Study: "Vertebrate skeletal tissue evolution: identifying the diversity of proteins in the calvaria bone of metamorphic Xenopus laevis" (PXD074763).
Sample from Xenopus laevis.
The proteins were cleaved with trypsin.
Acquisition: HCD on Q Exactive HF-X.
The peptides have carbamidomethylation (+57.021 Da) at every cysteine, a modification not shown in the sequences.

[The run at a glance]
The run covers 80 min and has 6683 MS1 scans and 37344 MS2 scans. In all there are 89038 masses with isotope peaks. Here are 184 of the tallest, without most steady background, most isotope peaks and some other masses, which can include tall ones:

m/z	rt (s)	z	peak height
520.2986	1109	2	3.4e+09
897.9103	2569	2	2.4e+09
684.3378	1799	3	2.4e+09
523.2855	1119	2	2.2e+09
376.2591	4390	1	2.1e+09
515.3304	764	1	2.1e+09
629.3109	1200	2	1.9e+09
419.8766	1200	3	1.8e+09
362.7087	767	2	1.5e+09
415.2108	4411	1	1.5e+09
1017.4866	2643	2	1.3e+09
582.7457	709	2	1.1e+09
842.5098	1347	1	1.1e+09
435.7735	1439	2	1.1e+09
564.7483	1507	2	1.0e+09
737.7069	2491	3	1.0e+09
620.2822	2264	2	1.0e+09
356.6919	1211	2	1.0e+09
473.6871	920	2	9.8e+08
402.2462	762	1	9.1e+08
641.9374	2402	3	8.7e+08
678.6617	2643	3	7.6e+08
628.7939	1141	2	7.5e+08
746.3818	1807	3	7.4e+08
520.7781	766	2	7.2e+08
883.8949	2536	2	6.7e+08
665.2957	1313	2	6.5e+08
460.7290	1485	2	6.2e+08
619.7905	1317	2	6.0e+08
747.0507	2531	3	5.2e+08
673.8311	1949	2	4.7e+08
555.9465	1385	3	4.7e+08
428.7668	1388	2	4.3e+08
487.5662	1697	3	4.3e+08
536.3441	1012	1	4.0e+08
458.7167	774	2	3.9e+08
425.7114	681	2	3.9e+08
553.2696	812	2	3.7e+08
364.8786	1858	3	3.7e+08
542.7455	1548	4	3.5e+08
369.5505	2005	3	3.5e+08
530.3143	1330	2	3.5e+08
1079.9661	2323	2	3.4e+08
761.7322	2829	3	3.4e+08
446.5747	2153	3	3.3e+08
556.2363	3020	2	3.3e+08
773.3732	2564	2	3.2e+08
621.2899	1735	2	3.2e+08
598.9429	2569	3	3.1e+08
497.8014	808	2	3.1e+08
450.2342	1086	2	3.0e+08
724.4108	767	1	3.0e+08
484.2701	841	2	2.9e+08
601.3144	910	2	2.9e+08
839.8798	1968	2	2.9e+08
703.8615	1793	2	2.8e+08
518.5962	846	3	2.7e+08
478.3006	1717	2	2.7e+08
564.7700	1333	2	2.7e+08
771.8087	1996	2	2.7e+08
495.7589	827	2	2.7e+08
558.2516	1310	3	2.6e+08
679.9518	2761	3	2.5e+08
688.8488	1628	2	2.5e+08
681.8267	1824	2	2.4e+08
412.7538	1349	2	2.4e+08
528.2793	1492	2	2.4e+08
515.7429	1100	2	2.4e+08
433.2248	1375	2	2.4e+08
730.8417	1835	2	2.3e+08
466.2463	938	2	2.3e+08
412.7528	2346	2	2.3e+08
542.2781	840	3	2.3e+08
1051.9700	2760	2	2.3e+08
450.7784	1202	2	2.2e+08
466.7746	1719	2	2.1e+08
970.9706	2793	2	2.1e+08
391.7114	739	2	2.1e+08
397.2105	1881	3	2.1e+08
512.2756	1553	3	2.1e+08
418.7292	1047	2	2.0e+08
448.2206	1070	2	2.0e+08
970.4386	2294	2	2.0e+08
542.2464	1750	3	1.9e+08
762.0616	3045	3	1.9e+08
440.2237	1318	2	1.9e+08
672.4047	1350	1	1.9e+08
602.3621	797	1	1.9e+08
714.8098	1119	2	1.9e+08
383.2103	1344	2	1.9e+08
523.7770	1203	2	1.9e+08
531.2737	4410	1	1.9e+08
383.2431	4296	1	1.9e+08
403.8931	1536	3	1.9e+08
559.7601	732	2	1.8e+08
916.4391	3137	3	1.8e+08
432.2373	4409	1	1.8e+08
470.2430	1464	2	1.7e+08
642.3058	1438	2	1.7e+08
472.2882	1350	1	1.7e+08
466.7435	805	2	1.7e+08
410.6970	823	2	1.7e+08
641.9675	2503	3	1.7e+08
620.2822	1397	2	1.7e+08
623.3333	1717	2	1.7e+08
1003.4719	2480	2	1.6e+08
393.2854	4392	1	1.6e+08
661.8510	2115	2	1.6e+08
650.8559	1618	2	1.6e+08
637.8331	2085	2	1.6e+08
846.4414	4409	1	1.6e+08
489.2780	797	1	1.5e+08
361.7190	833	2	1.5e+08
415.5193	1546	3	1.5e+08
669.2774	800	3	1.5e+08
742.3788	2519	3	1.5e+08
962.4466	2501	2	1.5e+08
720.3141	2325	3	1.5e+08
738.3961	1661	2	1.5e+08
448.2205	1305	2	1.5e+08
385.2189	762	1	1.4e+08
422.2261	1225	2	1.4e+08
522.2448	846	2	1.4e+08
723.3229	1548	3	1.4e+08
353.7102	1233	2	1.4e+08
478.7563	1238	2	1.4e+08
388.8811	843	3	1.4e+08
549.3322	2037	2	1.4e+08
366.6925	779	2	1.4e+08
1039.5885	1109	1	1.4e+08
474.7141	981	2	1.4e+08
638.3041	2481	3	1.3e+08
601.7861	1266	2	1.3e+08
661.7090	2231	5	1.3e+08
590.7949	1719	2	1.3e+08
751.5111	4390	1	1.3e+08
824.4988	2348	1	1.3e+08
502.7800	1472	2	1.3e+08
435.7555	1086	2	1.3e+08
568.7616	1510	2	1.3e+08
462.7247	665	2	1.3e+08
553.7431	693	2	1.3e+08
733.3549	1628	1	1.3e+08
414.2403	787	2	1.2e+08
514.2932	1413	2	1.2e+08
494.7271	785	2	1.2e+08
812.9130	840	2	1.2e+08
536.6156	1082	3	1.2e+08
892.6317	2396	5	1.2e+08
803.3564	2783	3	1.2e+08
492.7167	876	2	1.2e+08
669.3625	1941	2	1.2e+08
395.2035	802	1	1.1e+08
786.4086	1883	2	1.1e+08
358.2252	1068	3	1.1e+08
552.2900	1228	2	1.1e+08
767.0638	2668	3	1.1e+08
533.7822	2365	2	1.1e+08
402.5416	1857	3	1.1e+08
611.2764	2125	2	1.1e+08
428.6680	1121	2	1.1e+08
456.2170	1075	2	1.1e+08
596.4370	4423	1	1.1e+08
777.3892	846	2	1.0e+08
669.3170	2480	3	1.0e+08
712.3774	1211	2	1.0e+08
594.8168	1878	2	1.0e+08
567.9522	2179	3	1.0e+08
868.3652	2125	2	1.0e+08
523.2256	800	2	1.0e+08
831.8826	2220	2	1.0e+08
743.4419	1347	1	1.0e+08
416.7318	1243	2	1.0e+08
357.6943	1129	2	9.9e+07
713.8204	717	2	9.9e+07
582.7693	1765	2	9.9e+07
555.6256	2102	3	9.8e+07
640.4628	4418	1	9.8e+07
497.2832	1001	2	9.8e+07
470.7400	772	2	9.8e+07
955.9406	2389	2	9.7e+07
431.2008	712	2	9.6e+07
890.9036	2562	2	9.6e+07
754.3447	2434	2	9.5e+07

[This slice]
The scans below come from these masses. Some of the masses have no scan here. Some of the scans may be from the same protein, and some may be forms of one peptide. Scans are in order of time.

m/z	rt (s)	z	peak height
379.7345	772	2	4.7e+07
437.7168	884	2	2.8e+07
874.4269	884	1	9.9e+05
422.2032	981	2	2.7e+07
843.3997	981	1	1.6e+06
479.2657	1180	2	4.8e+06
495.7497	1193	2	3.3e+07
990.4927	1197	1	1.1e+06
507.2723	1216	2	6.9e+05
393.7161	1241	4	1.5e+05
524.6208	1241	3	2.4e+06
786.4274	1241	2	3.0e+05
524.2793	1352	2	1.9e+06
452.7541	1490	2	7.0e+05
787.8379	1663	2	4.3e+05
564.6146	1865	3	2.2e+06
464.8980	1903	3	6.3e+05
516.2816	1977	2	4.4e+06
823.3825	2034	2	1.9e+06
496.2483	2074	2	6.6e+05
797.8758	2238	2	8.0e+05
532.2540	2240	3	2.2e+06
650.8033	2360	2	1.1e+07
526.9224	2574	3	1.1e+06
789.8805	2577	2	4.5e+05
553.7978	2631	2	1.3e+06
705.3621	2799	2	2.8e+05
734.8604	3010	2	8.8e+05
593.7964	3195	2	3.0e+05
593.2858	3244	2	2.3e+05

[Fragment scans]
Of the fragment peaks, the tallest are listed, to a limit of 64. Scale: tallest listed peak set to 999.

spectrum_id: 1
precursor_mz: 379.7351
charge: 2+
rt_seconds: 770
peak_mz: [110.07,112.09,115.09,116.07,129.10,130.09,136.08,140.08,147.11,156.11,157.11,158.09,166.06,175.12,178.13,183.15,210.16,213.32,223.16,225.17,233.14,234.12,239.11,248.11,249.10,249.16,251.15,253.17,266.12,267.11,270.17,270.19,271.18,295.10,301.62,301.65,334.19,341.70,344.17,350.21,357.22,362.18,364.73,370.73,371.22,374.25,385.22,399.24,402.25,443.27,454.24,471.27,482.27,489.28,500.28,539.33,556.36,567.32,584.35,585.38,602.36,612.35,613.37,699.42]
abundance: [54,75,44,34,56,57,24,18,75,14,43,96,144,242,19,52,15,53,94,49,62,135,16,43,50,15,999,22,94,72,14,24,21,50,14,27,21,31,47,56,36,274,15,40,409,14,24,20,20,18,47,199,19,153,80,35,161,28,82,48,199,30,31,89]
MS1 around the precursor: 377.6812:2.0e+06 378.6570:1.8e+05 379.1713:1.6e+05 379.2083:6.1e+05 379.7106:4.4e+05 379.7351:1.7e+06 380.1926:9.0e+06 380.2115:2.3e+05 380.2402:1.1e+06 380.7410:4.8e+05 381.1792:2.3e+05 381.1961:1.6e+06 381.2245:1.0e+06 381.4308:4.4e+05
Marked peaks: 175.12: y1 | 602.36: y6 | 471.27: b5 | 584.35: b6 | 157.11: y1-H2O | 158.09: y1-NH3 | 270.19: y2-H2O | 271.18: y2-NH3 | 454.24: b5-NH3 | 567.32: b6-NH3 | 443.27: a5 | 556.36: a6 | 370.73: p-H2O++ | 371.22: p-NH3++ | 112.09: Imm-R-NH3
Proposed sequence: RAVSGIR
How sure: 60%
Lower-ranked matches: LRGSGIR (20%); another sequence or form (20%)
Protein: Carboxylic ester hydrolase (XELAEV_18022718mg, A0A974D4P1), if the peptide is right

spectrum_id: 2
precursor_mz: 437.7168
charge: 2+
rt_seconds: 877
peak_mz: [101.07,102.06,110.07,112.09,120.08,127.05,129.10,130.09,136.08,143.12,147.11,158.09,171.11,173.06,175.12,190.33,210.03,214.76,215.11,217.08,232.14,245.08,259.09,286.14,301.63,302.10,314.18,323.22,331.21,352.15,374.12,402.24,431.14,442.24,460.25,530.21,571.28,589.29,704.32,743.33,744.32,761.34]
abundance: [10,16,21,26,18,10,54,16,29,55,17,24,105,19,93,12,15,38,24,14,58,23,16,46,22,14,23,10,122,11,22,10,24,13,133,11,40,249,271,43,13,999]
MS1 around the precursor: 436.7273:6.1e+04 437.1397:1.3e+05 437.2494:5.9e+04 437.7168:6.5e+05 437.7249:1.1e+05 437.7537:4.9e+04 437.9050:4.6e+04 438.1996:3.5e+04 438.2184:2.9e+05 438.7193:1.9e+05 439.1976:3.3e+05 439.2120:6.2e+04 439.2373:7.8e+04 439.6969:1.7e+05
Marked peaks: 175.12: y1 | 232.14: y2 | 331.21: y3 | 460.25: y4 | 589.29: y5 | 704.32: y6 | 761.34: y7 | 171.11: b2 | 286.14: b3 | 158.09: y1-NH3 | 215.11: y2-NH3 | 314.18: y3-NH3 | 442.24: y4-H2O | 571.28: y5-H2O | 743.33: y7-H2O | 143.12: a2 | 173.06: internal GD | 217.08: internal DE-CO | 245.08: internal DE | 259.09: internal EE | 302.10: internal GDE | 374.12: internal DEE | 431.14: internal GDEE | 102.06: Imm-E | 112.09: Imm-R-NH3
Proposed sequence: IGDEEVGR
How sure: 99%
Protein: a variant or close relative of Peptidyl-prolyl cis-trans isomerase (ppib.S, Q5XGR3)

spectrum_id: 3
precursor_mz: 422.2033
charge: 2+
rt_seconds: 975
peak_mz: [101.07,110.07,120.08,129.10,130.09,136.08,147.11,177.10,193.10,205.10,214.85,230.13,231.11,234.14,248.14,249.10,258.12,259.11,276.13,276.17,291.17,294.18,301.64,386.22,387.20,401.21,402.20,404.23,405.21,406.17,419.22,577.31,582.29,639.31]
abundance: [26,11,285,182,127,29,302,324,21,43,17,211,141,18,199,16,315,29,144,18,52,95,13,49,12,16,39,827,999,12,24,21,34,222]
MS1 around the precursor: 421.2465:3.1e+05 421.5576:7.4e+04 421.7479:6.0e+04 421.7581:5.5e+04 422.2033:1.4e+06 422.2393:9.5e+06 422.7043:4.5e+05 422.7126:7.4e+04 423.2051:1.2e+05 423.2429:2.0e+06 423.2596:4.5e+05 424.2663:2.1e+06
Marked peaks: 147.11: y1 | 234.14: y2 | 291.17: y3 | 419.22: y4 | 582.29: y5 | 639.31: y6 | 205.10: b2 | 129.10: y1-H2O | 130.09: y1-NH3 | 401.21: y4-H2O | 402.20: y4-NH3 | 177.10: a2 | 406.17: internal GYQG | 101.07: Imm-Q | 120.08: Imm-F | 136.08: Imm-Y
Proposed sequence: GFGYQGSK
How sure: 99%
Protein: Peptidyl-prolyl cis-trans isomerase (ppib.S, Q5XGR3)

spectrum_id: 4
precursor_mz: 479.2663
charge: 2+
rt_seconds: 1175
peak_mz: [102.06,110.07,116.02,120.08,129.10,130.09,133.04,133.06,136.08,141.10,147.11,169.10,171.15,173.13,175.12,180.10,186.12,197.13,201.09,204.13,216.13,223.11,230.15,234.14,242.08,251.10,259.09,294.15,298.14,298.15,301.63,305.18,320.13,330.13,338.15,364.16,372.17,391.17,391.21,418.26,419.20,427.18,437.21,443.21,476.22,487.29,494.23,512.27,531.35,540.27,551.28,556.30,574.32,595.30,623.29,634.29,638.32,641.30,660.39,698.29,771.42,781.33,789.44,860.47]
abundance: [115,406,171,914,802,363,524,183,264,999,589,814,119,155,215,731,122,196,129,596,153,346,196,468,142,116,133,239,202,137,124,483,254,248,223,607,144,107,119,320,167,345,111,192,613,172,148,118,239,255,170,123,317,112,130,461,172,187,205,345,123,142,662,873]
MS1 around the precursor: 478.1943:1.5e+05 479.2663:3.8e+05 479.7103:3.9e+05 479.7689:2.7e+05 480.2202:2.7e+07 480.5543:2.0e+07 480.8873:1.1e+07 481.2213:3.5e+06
Marked peaks: 147.11: y1 | 234.14: y2 | 305.18: y3 | 418.26: y4 | 531.35: y5 | 660.39: y6 | 789.44: y7 | 860.47: y8 | 169.10: b2 | 298.14: b3 | 427.18: b4 | 540.27: b5 | 129.10: y1-H2O | 130.09: y1-NH3 | 216.13: y2-H2O | 771.42: y7-H2O | 141.10: a2 | 512.27: a5 | 330.13: internal AEE | 372.17: internal EEI | 443.21: internal AEEI | 102.06: Imm-E
Proposed sequence: PAEEILASK
How sure: 99%
Protein: Carboxylic ester hydrolase (XELAEV_18022718mg, A0A974D4P1)

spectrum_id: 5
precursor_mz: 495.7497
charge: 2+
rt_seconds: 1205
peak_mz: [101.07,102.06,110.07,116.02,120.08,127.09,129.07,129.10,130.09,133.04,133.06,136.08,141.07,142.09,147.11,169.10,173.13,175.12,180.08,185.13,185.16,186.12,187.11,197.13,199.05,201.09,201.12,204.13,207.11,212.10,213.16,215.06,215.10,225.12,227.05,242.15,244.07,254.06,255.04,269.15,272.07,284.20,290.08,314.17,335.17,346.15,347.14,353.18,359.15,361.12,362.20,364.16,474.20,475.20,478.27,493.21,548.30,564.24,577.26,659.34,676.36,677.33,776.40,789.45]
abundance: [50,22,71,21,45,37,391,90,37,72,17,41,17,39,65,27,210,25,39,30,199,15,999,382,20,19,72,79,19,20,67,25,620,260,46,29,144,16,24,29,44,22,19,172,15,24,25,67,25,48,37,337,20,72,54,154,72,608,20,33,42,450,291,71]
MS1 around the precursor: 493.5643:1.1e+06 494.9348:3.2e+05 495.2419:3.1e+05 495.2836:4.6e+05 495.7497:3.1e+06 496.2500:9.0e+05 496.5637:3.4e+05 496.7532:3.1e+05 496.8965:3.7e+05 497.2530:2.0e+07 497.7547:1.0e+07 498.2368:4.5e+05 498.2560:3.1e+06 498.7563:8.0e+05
Marked peaks: 147.11: y1 | 204.13: y2 | 364.16: y3 | 493.21: y4 | 564.24: y5 | 677.33: y6 | 776.40: y7 | 215.10: b2 | 314.17: b3 | 129.10: y1-H2O | 130.09: y1-NH3 | 186.12: y2-H2O | 346.15: y3-H2O | 347.14: y3-NH3 | 475.20: y4-H2O | 187.11: a2 | 185.13: internal IA | 185.16: internal VI-CO | 201.09: internal AE | 213.16: internal VI | 272.07: internal EC-H2O | 284.20: internal VIA | 290.08: internal EC | 361.12: internal AEC | 474.20: internal IAEC | 102.06: Imm-E | 133.04: Imm-C(cam)
Proposed sequence: DVVIAECGK
How sure: 99%
Protein: Peptidyl-prolyl cis-trans isomerase (ppib.S, Q5XGR3)

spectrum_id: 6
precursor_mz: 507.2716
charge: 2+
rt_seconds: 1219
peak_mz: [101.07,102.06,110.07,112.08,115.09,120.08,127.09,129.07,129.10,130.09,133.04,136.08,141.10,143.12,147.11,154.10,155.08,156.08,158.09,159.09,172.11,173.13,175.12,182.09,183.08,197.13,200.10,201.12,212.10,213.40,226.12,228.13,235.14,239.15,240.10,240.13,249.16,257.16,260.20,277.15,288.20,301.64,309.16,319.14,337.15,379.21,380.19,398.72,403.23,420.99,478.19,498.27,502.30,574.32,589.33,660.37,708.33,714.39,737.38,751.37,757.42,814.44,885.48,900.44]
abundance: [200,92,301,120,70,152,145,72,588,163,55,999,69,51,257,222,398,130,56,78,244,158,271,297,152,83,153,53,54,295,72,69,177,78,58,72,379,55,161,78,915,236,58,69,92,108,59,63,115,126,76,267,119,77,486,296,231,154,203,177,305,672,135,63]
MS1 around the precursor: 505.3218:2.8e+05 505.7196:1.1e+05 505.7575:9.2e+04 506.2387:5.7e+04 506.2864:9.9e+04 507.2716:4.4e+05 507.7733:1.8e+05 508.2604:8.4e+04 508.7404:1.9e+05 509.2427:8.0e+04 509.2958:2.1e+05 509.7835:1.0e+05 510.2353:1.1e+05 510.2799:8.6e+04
Marked peaks: 175.12: y1 | 288.20: y2 | 403.23: y3 | 502.30: y4 | 589.33: y5 | 660.37: y6 | 757.42: y7 | 379.21: y7++ | 814.44: y8 | 885.48: y9 | 200.10: b2 | 158.09: y1-NH3 | 398.72: y8-H2O++ | 182.09: b2-H2O | 183.08: b2-NH3 | 240.10: b3-NH3 | 337.15: b4-NH3 | 708.33: b8-H2O | 101.07: a1 | 172.11: a2 | 498.27: p-H2O++ | 127.09: internal GP-CO | 129.07: internal AG | 155.08: internal GP | 226.12: internal AGP
Proposed sequence: QAGPASVDLR
How sure: 99%
Protein: Protein disulfide-isomerase (pdia3.S, Q7ZWU3)

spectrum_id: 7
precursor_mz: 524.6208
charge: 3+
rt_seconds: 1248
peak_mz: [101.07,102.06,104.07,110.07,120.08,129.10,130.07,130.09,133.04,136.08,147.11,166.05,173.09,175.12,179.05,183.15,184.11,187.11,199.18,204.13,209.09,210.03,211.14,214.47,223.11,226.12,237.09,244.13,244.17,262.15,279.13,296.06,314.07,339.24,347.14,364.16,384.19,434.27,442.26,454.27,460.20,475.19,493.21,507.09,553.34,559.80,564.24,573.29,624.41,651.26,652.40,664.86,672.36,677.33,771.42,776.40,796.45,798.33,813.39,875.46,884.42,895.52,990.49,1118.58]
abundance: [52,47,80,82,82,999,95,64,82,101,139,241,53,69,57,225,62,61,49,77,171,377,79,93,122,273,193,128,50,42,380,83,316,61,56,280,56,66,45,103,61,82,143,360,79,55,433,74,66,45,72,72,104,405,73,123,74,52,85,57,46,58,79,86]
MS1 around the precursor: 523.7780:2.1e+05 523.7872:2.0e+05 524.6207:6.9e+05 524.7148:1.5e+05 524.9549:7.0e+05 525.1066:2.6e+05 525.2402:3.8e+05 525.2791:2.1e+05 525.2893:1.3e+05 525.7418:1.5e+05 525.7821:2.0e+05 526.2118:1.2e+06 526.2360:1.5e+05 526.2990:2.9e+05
Compared with scan 5, the neutral mass is about 581.36 Da heavier. The peaks in common include that scan's y1, y2, y3, y4, y5, y6 and y7. Moved by the same mass: that scan's b2 to 796.45 (b7 here), b3 to 895.52 (b8 here).
Marked peaks: 147.11: y1 | 204.13: y2 | 364.16: y3 | 493.21: y4 | 564.24: y5 | 677.33: y6 | 776.40: y7 | 875.46: y8 | 990.49: y9 | 1118.58: y10 | 559.80: y10++ | 664.86: y12++ | 244.13: b2 | 454.27: b4 | 796.45: b7 | 895.52: b8 | 129.10: y1-H2O | 130.09: y1-NH3 | 187.11: y2-NH3 | 347.14: y3-NH3 | 475.19: y4-H2O | 226.12: b2-H2O | 339.24: internal KPI | 442.26: internal KDVV | 553.34: internal PIKDV | 652.40: internal PIKDVV | 102.06: Imm-E | 133.04: Imm-C(cam)
Proposed sequence: DKPIKDVVIAECGK
How sure: 99%
Protein: Peptidyl-prolyl cis-trans isomerase (ppib.S, Q5XGR3)

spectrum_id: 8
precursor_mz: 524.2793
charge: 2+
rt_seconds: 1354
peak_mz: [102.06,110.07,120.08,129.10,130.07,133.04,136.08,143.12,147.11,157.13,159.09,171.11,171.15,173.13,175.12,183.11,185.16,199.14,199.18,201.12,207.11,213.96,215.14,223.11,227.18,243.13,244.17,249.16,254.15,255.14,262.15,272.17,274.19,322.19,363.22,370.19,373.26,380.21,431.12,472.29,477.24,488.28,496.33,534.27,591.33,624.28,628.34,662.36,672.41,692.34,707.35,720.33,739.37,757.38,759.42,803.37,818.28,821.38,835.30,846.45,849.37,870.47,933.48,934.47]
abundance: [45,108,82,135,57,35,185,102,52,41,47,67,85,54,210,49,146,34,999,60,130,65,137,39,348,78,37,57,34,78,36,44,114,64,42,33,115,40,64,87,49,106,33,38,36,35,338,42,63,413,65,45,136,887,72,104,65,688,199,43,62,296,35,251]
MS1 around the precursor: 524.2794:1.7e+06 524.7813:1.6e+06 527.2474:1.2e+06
Marked peaks: 175.12: y1 | 274.19: y2 | 373.26: y3 | 488.28: y4 | 692.34: y6 | 821.38: y7 | 934.47: y8 | 227.18: b2 | 628.34: y6-CH4SO | 757.38: y7-CH4SO | 803.37: y7-H2O | 870.47: y8-CH4SO | 199.18: a2 | 171.15: internal VV-CO | 199.14: internal VV | 215.14: internal LE-CO | 243.13: internal LE | 102.06: Imm-E
Proposed sequence: ILEGM(+15.99)DVVR
How sure: 99%
Protein: Peptidyl-prolyl cis-trans isomerase (ppib.S, Q5XGR3)

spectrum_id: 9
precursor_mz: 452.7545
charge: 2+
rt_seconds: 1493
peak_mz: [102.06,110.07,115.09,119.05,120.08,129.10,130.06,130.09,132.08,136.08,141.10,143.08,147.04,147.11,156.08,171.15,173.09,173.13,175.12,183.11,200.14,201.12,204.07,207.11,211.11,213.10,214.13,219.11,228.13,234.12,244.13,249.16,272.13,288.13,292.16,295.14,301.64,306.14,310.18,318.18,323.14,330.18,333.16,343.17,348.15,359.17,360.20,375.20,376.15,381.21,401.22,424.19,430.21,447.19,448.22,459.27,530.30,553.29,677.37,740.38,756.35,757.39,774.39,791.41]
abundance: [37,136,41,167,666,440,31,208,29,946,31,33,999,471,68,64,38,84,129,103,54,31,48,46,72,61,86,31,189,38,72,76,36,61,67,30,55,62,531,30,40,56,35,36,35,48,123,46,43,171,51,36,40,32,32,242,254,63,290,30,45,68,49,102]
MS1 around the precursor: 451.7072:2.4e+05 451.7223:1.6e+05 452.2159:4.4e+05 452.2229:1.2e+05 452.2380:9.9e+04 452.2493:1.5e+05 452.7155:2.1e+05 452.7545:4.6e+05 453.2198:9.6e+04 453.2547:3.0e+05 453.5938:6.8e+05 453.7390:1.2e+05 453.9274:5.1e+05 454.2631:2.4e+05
Marked peaks: 175.12: y1 | 360.20: y3 | 459.27: y4 | 530.30: y5 | 677.37: y6 | 791.41: y7 | 228.13: b2 | 375.20: b3 | 272.13: y2-NH3 | 343.17: y3-NH3 | 774.39: y7-NH3 | 211.11: b2-NH3 | 200.14: a2 | 318.18: internal FAV | 333.16: internal NFA | 120.08: Imm-F
Proposed sequence: LNFAVANR
How sure: 99%
Protein: Protein disulfide-isomerase (pdia3.S, Q7ZWU3)

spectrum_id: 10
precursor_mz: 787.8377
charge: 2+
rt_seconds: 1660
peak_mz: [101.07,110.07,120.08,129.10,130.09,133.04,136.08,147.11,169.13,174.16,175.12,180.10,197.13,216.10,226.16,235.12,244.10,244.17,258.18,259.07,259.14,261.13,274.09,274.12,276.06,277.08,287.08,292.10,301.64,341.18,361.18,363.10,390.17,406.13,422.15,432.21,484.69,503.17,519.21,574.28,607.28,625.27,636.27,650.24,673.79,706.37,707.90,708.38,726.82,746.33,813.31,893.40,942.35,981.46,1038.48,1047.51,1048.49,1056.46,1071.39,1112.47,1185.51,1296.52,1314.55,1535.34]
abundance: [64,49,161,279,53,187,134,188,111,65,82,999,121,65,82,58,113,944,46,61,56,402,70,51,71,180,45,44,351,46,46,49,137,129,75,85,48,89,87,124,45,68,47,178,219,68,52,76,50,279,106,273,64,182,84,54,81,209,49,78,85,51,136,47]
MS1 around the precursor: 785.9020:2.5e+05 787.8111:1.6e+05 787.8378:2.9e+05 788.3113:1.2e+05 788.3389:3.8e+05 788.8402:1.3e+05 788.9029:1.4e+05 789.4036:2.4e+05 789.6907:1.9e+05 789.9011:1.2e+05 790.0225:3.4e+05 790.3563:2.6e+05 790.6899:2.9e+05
Marked peaks: 147.11: y1 | 244.17: y2 | 574.28: y5 | 746.33: y7 | 893.40: y8 | 1056.46: y9 | 1185.51: y10 | 1314.55: y11 | 261.13: b2 | 390.17: b3 | 519.21: b4 | 129.10: y1-H2O | 130.09: y1-NH3 | 226.16: y2-H2O | 341.18: y3-H2O | 197.13: b2-CH4SO | 406.13: internal M(+15.99)EE | 422.15: internal EEY | 120.08: Imm-F | 136.08: Imm-Y
Proposed sequence: IM(+15.99)EEYFGDTNDPK
How sure: 99%
Protein: Carboxylic ester hydrolase (XELAEV_18022718mg, A0A974D4P1)

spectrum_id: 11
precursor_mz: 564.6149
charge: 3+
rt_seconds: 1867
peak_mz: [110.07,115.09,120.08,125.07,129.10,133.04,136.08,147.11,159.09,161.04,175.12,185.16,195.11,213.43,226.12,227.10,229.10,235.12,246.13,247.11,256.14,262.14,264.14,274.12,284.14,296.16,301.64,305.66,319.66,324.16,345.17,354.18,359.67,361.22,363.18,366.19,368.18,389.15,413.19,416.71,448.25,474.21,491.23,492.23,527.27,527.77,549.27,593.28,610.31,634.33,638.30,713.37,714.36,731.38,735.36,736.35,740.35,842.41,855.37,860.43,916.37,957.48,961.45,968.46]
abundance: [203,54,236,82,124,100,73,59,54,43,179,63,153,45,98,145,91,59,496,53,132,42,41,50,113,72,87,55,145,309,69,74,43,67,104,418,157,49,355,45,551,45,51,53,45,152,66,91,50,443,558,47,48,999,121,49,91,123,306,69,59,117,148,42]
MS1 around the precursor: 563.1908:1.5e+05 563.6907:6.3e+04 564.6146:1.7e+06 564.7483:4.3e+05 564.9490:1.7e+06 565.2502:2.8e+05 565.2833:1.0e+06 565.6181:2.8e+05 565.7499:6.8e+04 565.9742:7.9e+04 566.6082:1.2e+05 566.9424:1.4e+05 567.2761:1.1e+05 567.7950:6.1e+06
Marked peaks: 175.12: y1 | 361.22: y3 | 448.25: y4 | 634.33: y5 | 731.38: y6 | 366.19: y6++ | 860.43: y7 | 957.48: y8 | 527.77: y9++ | 413.19: b3 | 638.30: b5 | 319.66: b5++ | 735.36: b6 | 368.18: b6++ | 416.71: b7++ | 961.45: b8 | 713.37: y6-H2O | 714.36: y6-NH3 | 842.41: y7-H2O | 492.23: b4-H2O | 247.11: b4-NH3++ | 359.67: b6-NH3++ | 610.31: a5 | 195.11: internal PP | 226.12: internal PQ | 227.10: internal PE | 235.12: internal HP | 256.14: internal PW-CO | 284.14: internal PW | 324.16: internal PPE | 549.27: internal PQPPE | 110.07: Imm-H | 120.08: Imm-F | 159.09: Imm-W
Proposed sequence: FQHPQPPEPWSSVR
How sure: 99%
Protein: Carboxylic ester hydrolase (XELAEV_18022718mg, A0A974D4P1)
Likely co-fragmented peptide: CLDFTETDK [z=2] - 147.11: y1 | 262.14: y2 | 274.12: b2 | 389.15: b3 | 593.28: y5 | 740.35: y6 | 855.37: y7 | 968.46: y8

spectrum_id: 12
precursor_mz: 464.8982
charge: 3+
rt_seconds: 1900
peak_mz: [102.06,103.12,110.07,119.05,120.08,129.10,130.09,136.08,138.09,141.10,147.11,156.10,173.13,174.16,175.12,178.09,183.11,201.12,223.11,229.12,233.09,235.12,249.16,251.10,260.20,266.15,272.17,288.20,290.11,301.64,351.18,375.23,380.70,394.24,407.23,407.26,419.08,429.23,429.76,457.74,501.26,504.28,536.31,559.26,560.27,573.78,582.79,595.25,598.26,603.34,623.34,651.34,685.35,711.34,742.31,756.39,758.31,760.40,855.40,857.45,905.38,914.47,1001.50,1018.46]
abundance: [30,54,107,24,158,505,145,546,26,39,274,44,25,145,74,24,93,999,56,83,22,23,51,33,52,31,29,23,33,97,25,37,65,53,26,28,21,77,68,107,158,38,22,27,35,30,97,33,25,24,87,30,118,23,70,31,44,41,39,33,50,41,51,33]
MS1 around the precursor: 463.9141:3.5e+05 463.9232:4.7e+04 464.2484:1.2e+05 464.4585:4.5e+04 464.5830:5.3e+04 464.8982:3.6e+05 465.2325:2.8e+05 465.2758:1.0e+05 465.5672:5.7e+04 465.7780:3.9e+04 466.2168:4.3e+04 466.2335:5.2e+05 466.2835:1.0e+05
Marked peaks: 147.11: y1 | 260.20: y2 | 407.26: y3 | 536.31: y4 | 623.34: y5 | 760.40: y6 | 380.70: y6++ | 857.45: y7 | 429.23: y7++ | 914.47: y8 | 457.74: y8++ | 1001.50: y9 | 501.26: y9++ | 582.79: y10++ | 229.12: b2 | 129.10: y1-H2O | 130.09: y1-NH3 | 573.78: y10-H2O++ | 201.12: a2 | 223.11: internal YS-CO | 233.09: internal YS-H2O | 235.12: internal PH | 251.10: internal YS | 598.26: internal PHSEF | 711.34: internal PHSEFL | 102.06: Imm-E | 110.07: Imm-H | 120.08: Imm-F | 136.08: Imm-Y
Proposed sequence: DLYSGPHSEFLK
How sure: 99%
Protein: Protein disulfide-isomerase (pdia3.S, Q7ZWU3)

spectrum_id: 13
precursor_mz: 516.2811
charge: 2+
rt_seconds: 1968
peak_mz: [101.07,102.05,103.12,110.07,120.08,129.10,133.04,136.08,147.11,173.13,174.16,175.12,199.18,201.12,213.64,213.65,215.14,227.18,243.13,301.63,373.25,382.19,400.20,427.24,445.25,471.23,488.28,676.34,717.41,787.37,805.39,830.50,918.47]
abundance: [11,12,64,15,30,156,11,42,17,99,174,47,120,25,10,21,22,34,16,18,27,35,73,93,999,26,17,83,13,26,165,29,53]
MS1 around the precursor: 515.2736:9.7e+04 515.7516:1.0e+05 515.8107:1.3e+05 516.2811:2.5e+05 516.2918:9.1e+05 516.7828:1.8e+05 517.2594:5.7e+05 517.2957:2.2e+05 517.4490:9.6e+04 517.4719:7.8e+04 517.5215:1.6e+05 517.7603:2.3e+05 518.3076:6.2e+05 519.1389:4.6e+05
Compared with scan 8, the neutral mass is about 16.00 Da lighter. Shared peaks include that scan's b2, y1, y3 and y4. Shifted by that mass: that scan's y6 to 676.34, y7 to 805.39, y8 to 918.47.
Marked peaks: 175.12: y1 | 373.25: y3 | 488.28: y4 | 676.34: y6 | 805.39: y7 | 918.47: y8 | 227.18: b2 | 787.37: y7-H2O | 199.18: a2 | 102.05: Imm-E
Proposed sequence: ILEGMDVVR
How sure: 99%
Protein: Peptidyl-prolyl cis-trans isomerase (ppib.S, Q5XGR3)

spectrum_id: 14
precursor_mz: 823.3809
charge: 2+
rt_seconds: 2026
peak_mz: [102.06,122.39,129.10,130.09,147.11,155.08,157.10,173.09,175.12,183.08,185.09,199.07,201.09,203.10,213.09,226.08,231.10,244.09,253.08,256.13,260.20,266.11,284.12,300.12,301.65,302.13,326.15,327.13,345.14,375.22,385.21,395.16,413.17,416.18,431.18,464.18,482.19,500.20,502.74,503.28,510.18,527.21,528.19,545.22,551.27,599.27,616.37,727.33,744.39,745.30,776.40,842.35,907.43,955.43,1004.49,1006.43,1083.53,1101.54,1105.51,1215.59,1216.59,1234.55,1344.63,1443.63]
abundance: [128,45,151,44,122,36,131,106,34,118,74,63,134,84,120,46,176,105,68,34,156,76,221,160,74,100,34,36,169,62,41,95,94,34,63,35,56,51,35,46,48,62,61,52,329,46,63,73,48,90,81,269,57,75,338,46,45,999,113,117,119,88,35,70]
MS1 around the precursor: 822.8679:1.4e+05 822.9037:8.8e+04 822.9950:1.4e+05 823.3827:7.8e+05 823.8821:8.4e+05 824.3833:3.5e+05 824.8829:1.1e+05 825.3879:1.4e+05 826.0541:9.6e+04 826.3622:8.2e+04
Marked peaks: 147.11: y1 | 260.20: y2 | 375.22: y3 | 503.28: y4 | 616.37: y5 | 776.40: y6 | 907.43: y7 | 1004.49: y8 | 502.74: y8++ | 1101.54: y9 | 551.27: y9++ | 1215.59: y10 | 1344.63: y11 | 201.09: b2 | 302.13: b3 | 431.18: b4 | 545.22: b5 | 129.10: y1-H2O | 130.09: y1-NH3 | 1083.53: y9-H2O | 183.08: b2-H2O | 284.12: b3-H2O | 413.17: b4-H2O | 527.21: b5-H2O | 528.19: b5-NH3 | 102.06: a1 | 173.09: a2 | 203.10: internal TE-CO | 213.09: internal TE-H2O | 226.08: internal EN-H2O | 231.10: internal TE | 244.09: internal EN | 327.13: internal TEN-H2O | 345.14: internal TEN | 416.18: internal ATEN | 599.27: internal PPMCL | 727.33: internal PPMCLQ | 745.30: internal PMCLQD | 1216.59: y10 isotope
Proposed sequence: EATENPPMCLQDIK
How sure: 99%
Protein: Carboxylic ester hydrolase (XELAEV_18022718mg, A0A974D4P1)

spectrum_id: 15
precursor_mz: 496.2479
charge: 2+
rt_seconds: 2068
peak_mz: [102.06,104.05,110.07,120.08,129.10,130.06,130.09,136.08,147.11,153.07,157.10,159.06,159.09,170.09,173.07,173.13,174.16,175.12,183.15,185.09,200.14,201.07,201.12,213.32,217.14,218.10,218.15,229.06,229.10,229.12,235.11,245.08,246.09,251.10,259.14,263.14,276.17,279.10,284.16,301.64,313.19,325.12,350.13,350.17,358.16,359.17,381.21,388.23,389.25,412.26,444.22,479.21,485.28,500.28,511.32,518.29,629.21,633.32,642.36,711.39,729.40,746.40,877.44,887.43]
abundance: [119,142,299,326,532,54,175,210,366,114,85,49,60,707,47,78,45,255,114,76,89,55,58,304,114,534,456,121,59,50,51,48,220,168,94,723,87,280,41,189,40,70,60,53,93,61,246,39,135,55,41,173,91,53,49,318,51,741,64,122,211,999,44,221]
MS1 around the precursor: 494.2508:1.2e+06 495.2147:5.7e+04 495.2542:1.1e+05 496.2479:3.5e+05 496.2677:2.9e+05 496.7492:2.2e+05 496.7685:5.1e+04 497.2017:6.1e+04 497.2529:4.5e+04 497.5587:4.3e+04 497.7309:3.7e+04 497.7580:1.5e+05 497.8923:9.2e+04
Marked peaks: 175.12: y1 | 276.17: y2 | 389.25: y3 | 518.29: y4 | 633.32: y5 | 746.40: y6 | 877.44: y7 | 246.09: b2 | 359.17: b3 | 259.14: y2-NH3 | 500.28: y4-H2O | 229.06: b2-NH3 | 218.10: a2 | 358.16: internal LDE | 102.06: Imm-E | 104.05: Imm-M
Proposed sequence: NMLDEITR
How sure: 99%
Protein: Fibrinogen gamma chain (fgg.S, A0A1L8HLM6)

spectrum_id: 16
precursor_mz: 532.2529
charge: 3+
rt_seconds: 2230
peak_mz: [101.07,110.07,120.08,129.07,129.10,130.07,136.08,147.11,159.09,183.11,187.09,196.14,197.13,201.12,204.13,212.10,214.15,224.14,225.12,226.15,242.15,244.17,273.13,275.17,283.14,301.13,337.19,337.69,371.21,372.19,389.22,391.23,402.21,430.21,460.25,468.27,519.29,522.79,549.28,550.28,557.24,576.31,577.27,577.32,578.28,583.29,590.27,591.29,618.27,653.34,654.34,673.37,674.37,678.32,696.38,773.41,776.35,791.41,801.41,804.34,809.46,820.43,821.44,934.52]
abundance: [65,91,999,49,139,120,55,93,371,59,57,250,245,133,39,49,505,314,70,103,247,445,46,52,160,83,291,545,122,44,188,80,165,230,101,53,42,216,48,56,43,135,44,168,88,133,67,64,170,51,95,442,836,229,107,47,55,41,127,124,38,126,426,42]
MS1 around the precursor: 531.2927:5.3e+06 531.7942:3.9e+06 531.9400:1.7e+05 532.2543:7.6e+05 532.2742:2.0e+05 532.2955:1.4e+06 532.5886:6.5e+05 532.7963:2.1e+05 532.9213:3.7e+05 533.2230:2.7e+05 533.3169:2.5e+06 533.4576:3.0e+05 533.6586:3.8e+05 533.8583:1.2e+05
Marked peaks: 147.11: y1 | 204.13: y2 | 275.17: y3 | 389.22: y4 | 460.25: y5 | 591.29: y6 | 678.32: y7 | 791.41: y8 | 301.13: b2 | 618.27: b5 | 804.34: b6 | 129.10: y1-H2O | 371.21: y4-H2O | 372.19: y4-NH3 | 273.13: a2 | 590.27: a5 | 776.35: a6 | 110.07: Imm-H | 136.08: Imm-Y | 159.09: Imm-W
Proposed sequence: HYGPYWLSMANAGK
How sure: 99%
Protein: Peptidyl-prolyl cis-trans isomerase (ppib.S, Q5XGR3)
Likely co-fragmented peptide: QLFPGGAFPK [z=2] - 242.15: b2 | 244.17: y2 | 391.23: y3 | 519.29: y5 | 576.31: y6 | 673.37: y7 | 820.43: y8

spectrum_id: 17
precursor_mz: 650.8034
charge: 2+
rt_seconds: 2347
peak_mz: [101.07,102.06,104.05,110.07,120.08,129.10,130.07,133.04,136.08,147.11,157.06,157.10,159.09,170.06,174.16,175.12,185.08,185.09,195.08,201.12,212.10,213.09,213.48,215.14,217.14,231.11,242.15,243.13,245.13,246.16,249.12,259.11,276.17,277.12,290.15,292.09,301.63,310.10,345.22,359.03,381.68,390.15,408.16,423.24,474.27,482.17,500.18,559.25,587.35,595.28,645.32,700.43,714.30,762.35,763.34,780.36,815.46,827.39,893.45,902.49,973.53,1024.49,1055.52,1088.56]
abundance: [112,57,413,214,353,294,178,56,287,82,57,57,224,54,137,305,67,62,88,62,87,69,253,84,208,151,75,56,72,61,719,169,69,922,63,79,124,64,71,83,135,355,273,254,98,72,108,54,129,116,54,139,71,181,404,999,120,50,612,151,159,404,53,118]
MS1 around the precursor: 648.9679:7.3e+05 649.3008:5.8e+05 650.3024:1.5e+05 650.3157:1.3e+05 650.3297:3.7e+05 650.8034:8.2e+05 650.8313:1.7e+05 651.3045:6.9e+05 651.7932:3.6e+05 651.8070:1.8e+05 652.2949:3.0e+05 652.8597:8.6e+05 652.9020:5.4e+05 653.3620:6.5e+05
Marked peaks: 175.12: y1 | 276.17: y2 | 423.24: y3 | 595.28: y5 | 780.36: y7 | 893.45: y8 | 1024.49: y9 | 277.12: b2 | 408.16: b3 | 763.34: b7 | 762.35: y7-H2O | 381.68: y7-H2O++ | 259.11: b2-H2O | 390.15: b3-H2O | 102.06: a1 | 249.12: a2 | 217.14: internal MI-CO | 242.15: internal IQ | 245.13: internal MI | 101.07: Imm-Q | 104.05: Imm-M | 120.08: Imm-F
Proposed sequence: EFMIQGGDFTR
How sure: 99%
Protein: a variant or close relative of Peptidyl-prolyl cis-trans isomerase (ppib.S, Q5XGR3)

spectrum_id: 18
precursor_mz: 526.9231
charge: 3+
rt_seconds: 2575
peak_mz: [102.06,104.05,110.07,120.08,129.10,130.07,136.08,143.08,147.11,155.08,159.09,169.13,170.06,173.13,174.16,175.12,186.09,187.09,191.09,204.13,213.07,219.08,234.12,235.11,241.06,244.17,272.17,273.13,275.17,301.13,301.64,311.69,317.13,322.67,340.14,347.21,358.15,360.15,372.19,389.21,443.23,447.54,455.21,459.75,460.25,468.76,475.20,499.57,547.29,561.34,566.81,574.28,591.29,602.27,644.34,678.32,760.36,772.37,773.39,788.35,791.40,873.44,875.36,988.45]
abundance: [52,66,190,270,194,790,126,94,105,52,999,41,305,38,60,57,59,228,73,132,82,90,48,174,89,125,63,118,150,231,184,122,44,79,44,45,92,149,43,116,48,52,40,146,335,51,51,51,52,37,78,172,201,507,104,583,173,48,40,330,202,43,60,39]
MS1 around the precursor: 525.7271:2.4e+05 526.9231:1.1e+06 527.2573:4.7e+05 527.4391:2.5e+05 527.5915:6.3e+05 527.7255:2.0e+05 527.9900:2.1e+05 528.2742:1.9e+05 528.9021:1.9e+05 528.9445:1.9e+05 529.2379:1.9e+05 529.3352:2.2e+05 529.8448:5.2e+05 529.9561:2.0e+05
Marked peaks: 147.11: y1 | 204.13: y2 | 275.17: y3 | 389.21: y4 | 460.25: y5 | 591.29: y6 | 678.32: y7 | 791.40: y8 | 301.13: b2 | 358.15: b3 | 455.21: b4 | 602.27: b5 | 301.64: b5++ | 788.35: b6 | 129.10: y1-H2O | 372.19: y4-NH3 | 443.23: y5-NH3 | 340.14: b3-H2O | 273.13: a2 | 574.28: a5 | 760.36: a6 | 155.08: internal GP | 186.09: internal AN | 191.09: internal SM-CO | 219.08: internal SM | 317.13: internal MAN | 104.05: Imm-M | 110.07: Imm-H | 120.08: Imm-F | 136.08: Imm-Y | 159.09: Imm-W
Proposed sequence: HYGPFWLSMANAGK
How sure: 99%
Protein: a variant or close relative of Peptidyl-prolyl cis-trans isomerase (ppib.S, Q5XGR3)

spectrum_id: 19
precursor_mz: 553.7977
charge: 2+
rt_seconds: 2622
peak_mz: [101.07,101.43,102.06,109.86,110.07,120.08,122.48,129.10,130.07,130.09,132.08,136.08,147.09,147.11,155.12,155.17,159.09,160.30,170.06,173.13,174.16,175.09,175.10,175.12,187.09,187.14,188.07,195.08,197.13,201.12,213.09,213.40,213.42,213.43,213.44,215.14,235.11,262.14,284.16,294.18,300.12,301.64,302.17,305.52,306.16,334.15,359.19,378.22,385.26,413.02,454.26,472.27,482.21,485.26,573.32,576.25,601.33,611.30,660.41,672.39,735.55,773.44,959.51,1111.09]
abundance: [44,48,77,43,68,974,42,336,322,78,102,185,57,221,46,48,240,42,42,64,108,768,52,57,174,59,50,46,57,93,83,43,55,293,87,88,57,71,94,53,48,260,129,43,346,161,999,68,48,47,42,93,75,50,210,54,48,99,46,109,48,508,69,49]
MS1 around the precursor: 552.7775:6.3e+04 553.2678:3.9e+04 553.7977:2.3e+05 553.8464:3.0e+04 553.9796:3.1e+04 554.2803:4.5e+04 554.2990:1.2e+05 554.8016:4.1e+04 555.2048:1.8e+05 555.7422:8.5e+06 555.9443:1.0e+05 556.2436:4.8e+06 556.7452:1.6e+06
Marked peaks: 147.11: y1 | 262.14: y2 | 359.19: y3 | 472.27: y4 | 573.32: y5 | 672.39: y6 | 773.44: y7 | 959.51: y8 | 334.15: b2 | 129.10: y1-H2O | 130.09: y1-NH3 | 454.26: y4-H2O | 378.22: y7-H2O++ | 306.16: a2 | 173.13: internal TV-CO | 187.14: internal TL-CO | 197.13: internal TL-H2O | 201.12: internal TV | 213.09: internal PD | 215.14: internal TL | 284.16: internal TVT-H2O | 302.17: internal TVT | 120.08: Imm-F | 159.09: Imm-W
Proposed sequence: FWTVTLPDK
How sure: 99%
Protein: Carboxylic ester hydrolase (XELAEV_18022718mg, A0A974D4P1)

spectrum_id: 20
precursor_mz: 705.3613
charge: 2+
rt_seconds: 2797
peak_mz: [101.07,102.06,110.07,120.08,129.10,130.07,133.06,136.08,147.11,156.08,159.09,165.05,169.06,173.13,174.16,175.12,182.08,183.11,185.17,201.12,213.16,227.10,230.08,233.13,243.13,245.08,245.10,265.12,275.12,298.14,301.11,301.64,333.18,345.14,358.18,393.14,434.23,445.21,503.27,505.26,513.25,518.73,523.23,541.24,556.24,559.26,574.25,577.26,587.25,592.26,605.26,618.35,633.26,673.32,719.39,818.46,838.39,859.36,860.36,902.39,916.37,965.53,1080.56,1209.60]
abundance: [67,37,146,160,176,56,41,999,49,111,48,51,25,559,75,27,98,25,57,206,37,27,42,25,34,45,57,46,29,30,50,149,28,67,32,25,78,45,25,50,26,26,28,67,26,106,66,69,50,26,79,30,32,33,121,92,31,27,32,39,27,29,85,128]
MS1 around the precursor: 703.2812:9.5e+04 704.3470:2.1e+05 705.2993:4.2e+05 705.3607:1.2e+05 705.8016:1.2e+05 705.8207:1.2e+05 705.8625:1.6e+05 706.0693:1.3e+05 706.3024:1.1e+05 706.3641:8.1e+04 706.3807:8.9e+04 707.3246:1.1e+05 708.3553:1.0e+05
Marked peaks: 147.11: y1 | 333.18: y3 | 434.23: y4 | 505.26: y5 | 618.35: y6 | 719.39: y7 | 818.46: y8 | 965.53: y9 | 1080.56: y10 | 1209.60: y11 | 201.12: b2 | 592.26: b5 | 129.10: y1-H2O | 183.11: b2-H2O | 574.25: b5-H2O | 673.32: b6-H2O | 173.13: a2 | 102.06: Imm-E | 120.08: Imm-F
Proposed sequence: TVEN(+0.98)FVTLATGEK
How sure: 99%
Protein: Peptidyl-prolyl cis-trans isomerase (ppib.S, Q5XGR3)

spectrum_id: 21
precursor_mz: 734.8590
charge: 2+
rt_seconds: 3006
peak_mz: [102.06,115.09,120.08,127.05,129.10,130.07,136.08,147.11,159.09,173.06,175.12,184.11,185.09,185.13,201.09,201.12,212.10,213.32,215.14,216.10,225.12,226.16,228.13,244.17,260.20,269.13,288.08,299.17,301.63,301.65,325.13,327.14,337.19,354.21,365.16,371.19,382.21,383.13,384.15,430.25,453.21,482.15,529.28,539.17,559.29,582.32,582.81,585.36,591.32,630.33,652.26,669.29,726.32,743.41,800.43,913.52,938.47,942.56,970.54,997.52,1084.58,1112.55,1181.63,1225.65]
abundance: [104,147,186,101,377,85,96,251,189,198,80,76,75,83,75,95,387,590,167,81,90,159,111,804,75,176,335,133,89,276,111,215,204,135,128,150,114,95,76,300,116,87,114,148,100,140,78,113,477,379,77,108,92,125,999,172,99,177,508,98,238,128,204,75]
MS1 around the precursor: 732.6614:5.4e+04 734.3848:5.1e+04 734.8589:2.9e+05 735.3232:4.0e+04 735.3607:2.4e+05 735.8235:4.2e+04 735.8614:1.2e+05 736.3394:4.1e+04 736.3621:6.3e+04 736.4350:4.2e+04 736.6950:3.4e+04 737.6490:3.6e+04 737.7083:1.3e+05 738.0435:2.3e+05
Marked peaks: 147.11: y1 | 244.17: y2 | 430.25: y3 | 559.29: y4 | 630.33: y5 | 743.41: y6 | 800.43: y7 | 913.52: y8 | 970.54: y9 | 1084.58: y10 | 1181.63: y11 | 591.32: y11++ | 173.06: b2 | 288.08: b3 | 669.29: b7 | 129.10: y1-H2O | 226.16: y2-H2O | 582.32: y11-H2O++ | 582.81: y11-NH3++ | 482.15: b5-NH3 | 539.17: b6-NH3 | 652.26: b7-NH3 | 184.11: internal PN-CO | 185.13: internal LA | 201.09: internal AE | 212.10: internal PN | 228.13: internal GLG | 269.13: internal PNG | 371.19: internal GLAE | 382.21: internal PNGL | 384.15: internal GDPN | 102.06: Imm-E | 159.09: Imm-W
Proposed sequence: N(+0.98)GDPNGLGLAEWPK
How sure: 95%
Protein: Carboxylic ester hydrolase (XELAEV_18022718mg, A0A974D4P1)

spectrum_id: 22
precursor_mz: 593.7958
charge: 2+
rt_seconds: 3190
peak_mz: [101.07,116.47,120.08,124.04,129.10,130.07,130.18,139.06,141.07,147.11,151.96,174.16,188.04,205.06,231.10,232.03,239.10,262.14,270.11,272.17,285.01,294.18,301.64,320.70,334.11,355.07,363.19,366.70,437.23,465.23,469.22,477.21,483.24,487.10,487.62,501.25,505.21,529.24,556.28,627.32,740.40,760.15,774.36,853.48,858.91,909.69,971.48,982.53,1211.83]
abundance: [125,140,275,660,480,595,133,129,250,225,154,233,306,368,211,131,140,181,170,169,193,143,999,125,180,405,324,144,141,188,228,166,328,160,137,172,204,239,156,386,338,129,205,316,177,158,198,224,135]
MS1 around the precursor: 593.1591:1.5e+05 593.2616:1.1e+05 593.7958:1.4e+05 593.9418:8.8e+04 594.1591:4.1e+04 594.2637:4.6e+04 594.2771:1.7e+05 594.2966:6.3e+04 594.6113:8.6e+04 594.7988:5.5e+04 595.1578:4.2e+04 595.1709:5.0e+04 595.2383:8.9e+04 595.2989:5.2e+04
Marked peaks: 147.11: y1 | 294.18: y2 | 556.28: y4 | 627.32: y5 | 740.40: y6 | 853.48: y7 | 982.53: y8 | 205.06: b2 | 334.11: b3 | 129.10: y1-H2O | 141.07: b2-CH4SO | 270.11: b3-CH4SO | 120.08: Imm-F
Proposed sequence: GM(+15.99)ELLADFFK
How sure: 99%
Protein: Carboxylic ester hydrolase (XELAEV_18022718mg, A0A974D4P1)

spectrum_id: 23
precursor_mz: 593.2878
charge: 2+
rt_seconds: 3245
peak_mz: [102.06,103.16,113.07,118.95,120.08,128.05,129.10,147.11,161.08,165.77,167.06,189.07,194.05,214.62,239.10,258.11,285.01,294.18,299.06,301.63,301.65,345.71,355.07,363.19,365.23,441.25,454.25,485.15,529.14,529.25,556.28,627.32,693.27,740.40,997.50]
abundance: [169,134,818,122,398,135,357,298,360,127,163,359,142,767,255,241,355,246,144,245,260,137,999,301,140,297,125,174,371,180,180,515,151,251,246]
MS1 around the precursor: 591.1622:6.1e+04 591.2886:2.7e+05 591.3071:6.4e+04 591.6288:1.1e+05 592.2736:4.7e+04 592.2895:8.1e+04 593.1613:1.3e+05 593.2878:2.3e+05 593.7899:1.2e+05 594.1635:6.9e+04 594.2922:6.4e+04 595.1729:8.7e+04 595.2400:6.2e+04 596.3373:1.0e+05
Marked peaks: 147.11: y1 | 294.18: y2 | 441.25: y3 | 556.28: y4 | 627.32: y5 | 740.40: y6 | 997.50: y8 | 189.07: b2 | 129.10: y1-H2O | 161.08: a2 | 102.06: Imm-E | 120.08: Imm-F
Proposed sequence: GMEQLADFFK
How sure: 90%
Protein: a variant or close relative of Carboxylic ester hydrolase (XELAEV_18022718mg, A0A974D4P1)

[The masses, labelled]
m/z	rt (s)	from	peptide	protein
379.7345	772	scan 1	RAVSGIR (uncertain)	Carboxylic ester hydrolase (A0A974D4P1), if the peptide is right
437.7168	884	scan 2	IGDEEVGR	a variant or close relative of ppib.S
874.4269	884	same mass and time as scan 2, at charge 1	IGDEEVGR	a variant or close relative of ppib.S
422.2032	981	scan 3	GFGYQGSK	ppib.S
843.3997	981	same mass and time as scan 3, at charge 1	GFGYQGSK	ppib.S
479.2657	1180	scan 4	PAEEILASK	Carboxylic ester hydrolase (A0A974D4P1)
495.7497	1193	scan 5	DVVIAECGK	ppib.S
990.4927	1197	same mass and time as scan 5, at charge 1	DVVIAECGK	ppib.S
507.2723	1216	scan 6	QAGPASVDLR	pdia3.S
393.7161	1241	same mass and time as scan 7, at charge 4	DKPIKDVVIAECGK	ppib.S
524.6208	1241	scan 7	DKPIKDVVIAECGK	ppib.S
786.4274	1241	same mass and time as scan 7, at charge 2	DKPIKDVVIAECGK	ppib.S
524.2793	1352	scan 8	ILEGM(+15.99)DVVR	ppib.S
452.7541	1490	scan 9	LNFAVANR	pdia3.S
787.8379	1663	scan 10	IM(+15.99)EEYFGDTNDPK	Carboxylic ester hydrolase (A0A974D4P1)
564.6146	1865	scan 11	FQHPQPPEPWSSVR	Carboxylic ester hydrolase (A0A974D4P1)
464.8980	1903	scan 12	DLYSGPHSEFLK	pdia3.S
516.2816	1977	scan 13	ILEGMDVVR	ppib.S
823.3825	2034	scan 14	EATENPPMCLQDIK	Carboxylic ester hydrolase (A0A974D4P1)
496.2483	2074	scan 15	NMLDEITR	fgg.S
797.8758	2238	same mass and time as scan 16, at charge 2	HYGPYWLSMANAGK	ppib.S
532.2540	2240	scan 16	HYGPYWLSMANAGK	ppib.S
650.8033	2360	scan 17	EFMIQGGDFTR	a variant or close relative of ppib.S
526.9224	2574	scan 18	HYGPFWLSMANAGK	a variant or close relative of ppib.S
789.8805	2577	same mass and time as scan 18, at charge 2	HYGPFWLSMANAGK	a variant or close relative of ppib.S
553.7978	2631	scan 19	FWTVTLPDK	Carboxylic ester hydrolase (A0A974D4P1)
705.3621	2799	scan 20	TVEN(+0.98)FVTLATGEK	ppib.S
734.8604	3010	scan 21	N(+0.98)GDPNGLGLAEWPK	Carboxylic ester hydrolase (A0A974D4P1)
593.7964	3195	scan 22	GM(+15.99)ELLADFFK	Carboxylic ester hydrolase (A0A974D4P1)
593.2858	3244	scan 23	GMEQLADFFK	a variant or close relative of Carboxylic ester hydrolase (A0A974D4P1)

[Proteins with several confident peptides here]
- Scans 2, 3, 5, 7, 8, 13, 16, 17, 18 and 20: 9 peptides of Peptidyl-prolyl cis-trans isomerase (ppib.S, Q5XGR3) or of its close relatives.
- Scans 4, 10, 11, 14, 19, 21, 22 and 23: 8 peptides of Carboxylic ester hydrolase (XELAEV_18022718mg, A0A974D4P1) or of its close relatives. Scan 1 may belong here too.
- Scans 6, 9 and 12: 3 peptides of Protein disulfide-isomerase (pdia3.S, Q7ZWU3). These scans cover residues 127-136, 158-169 and 294-301 of its 502 residues.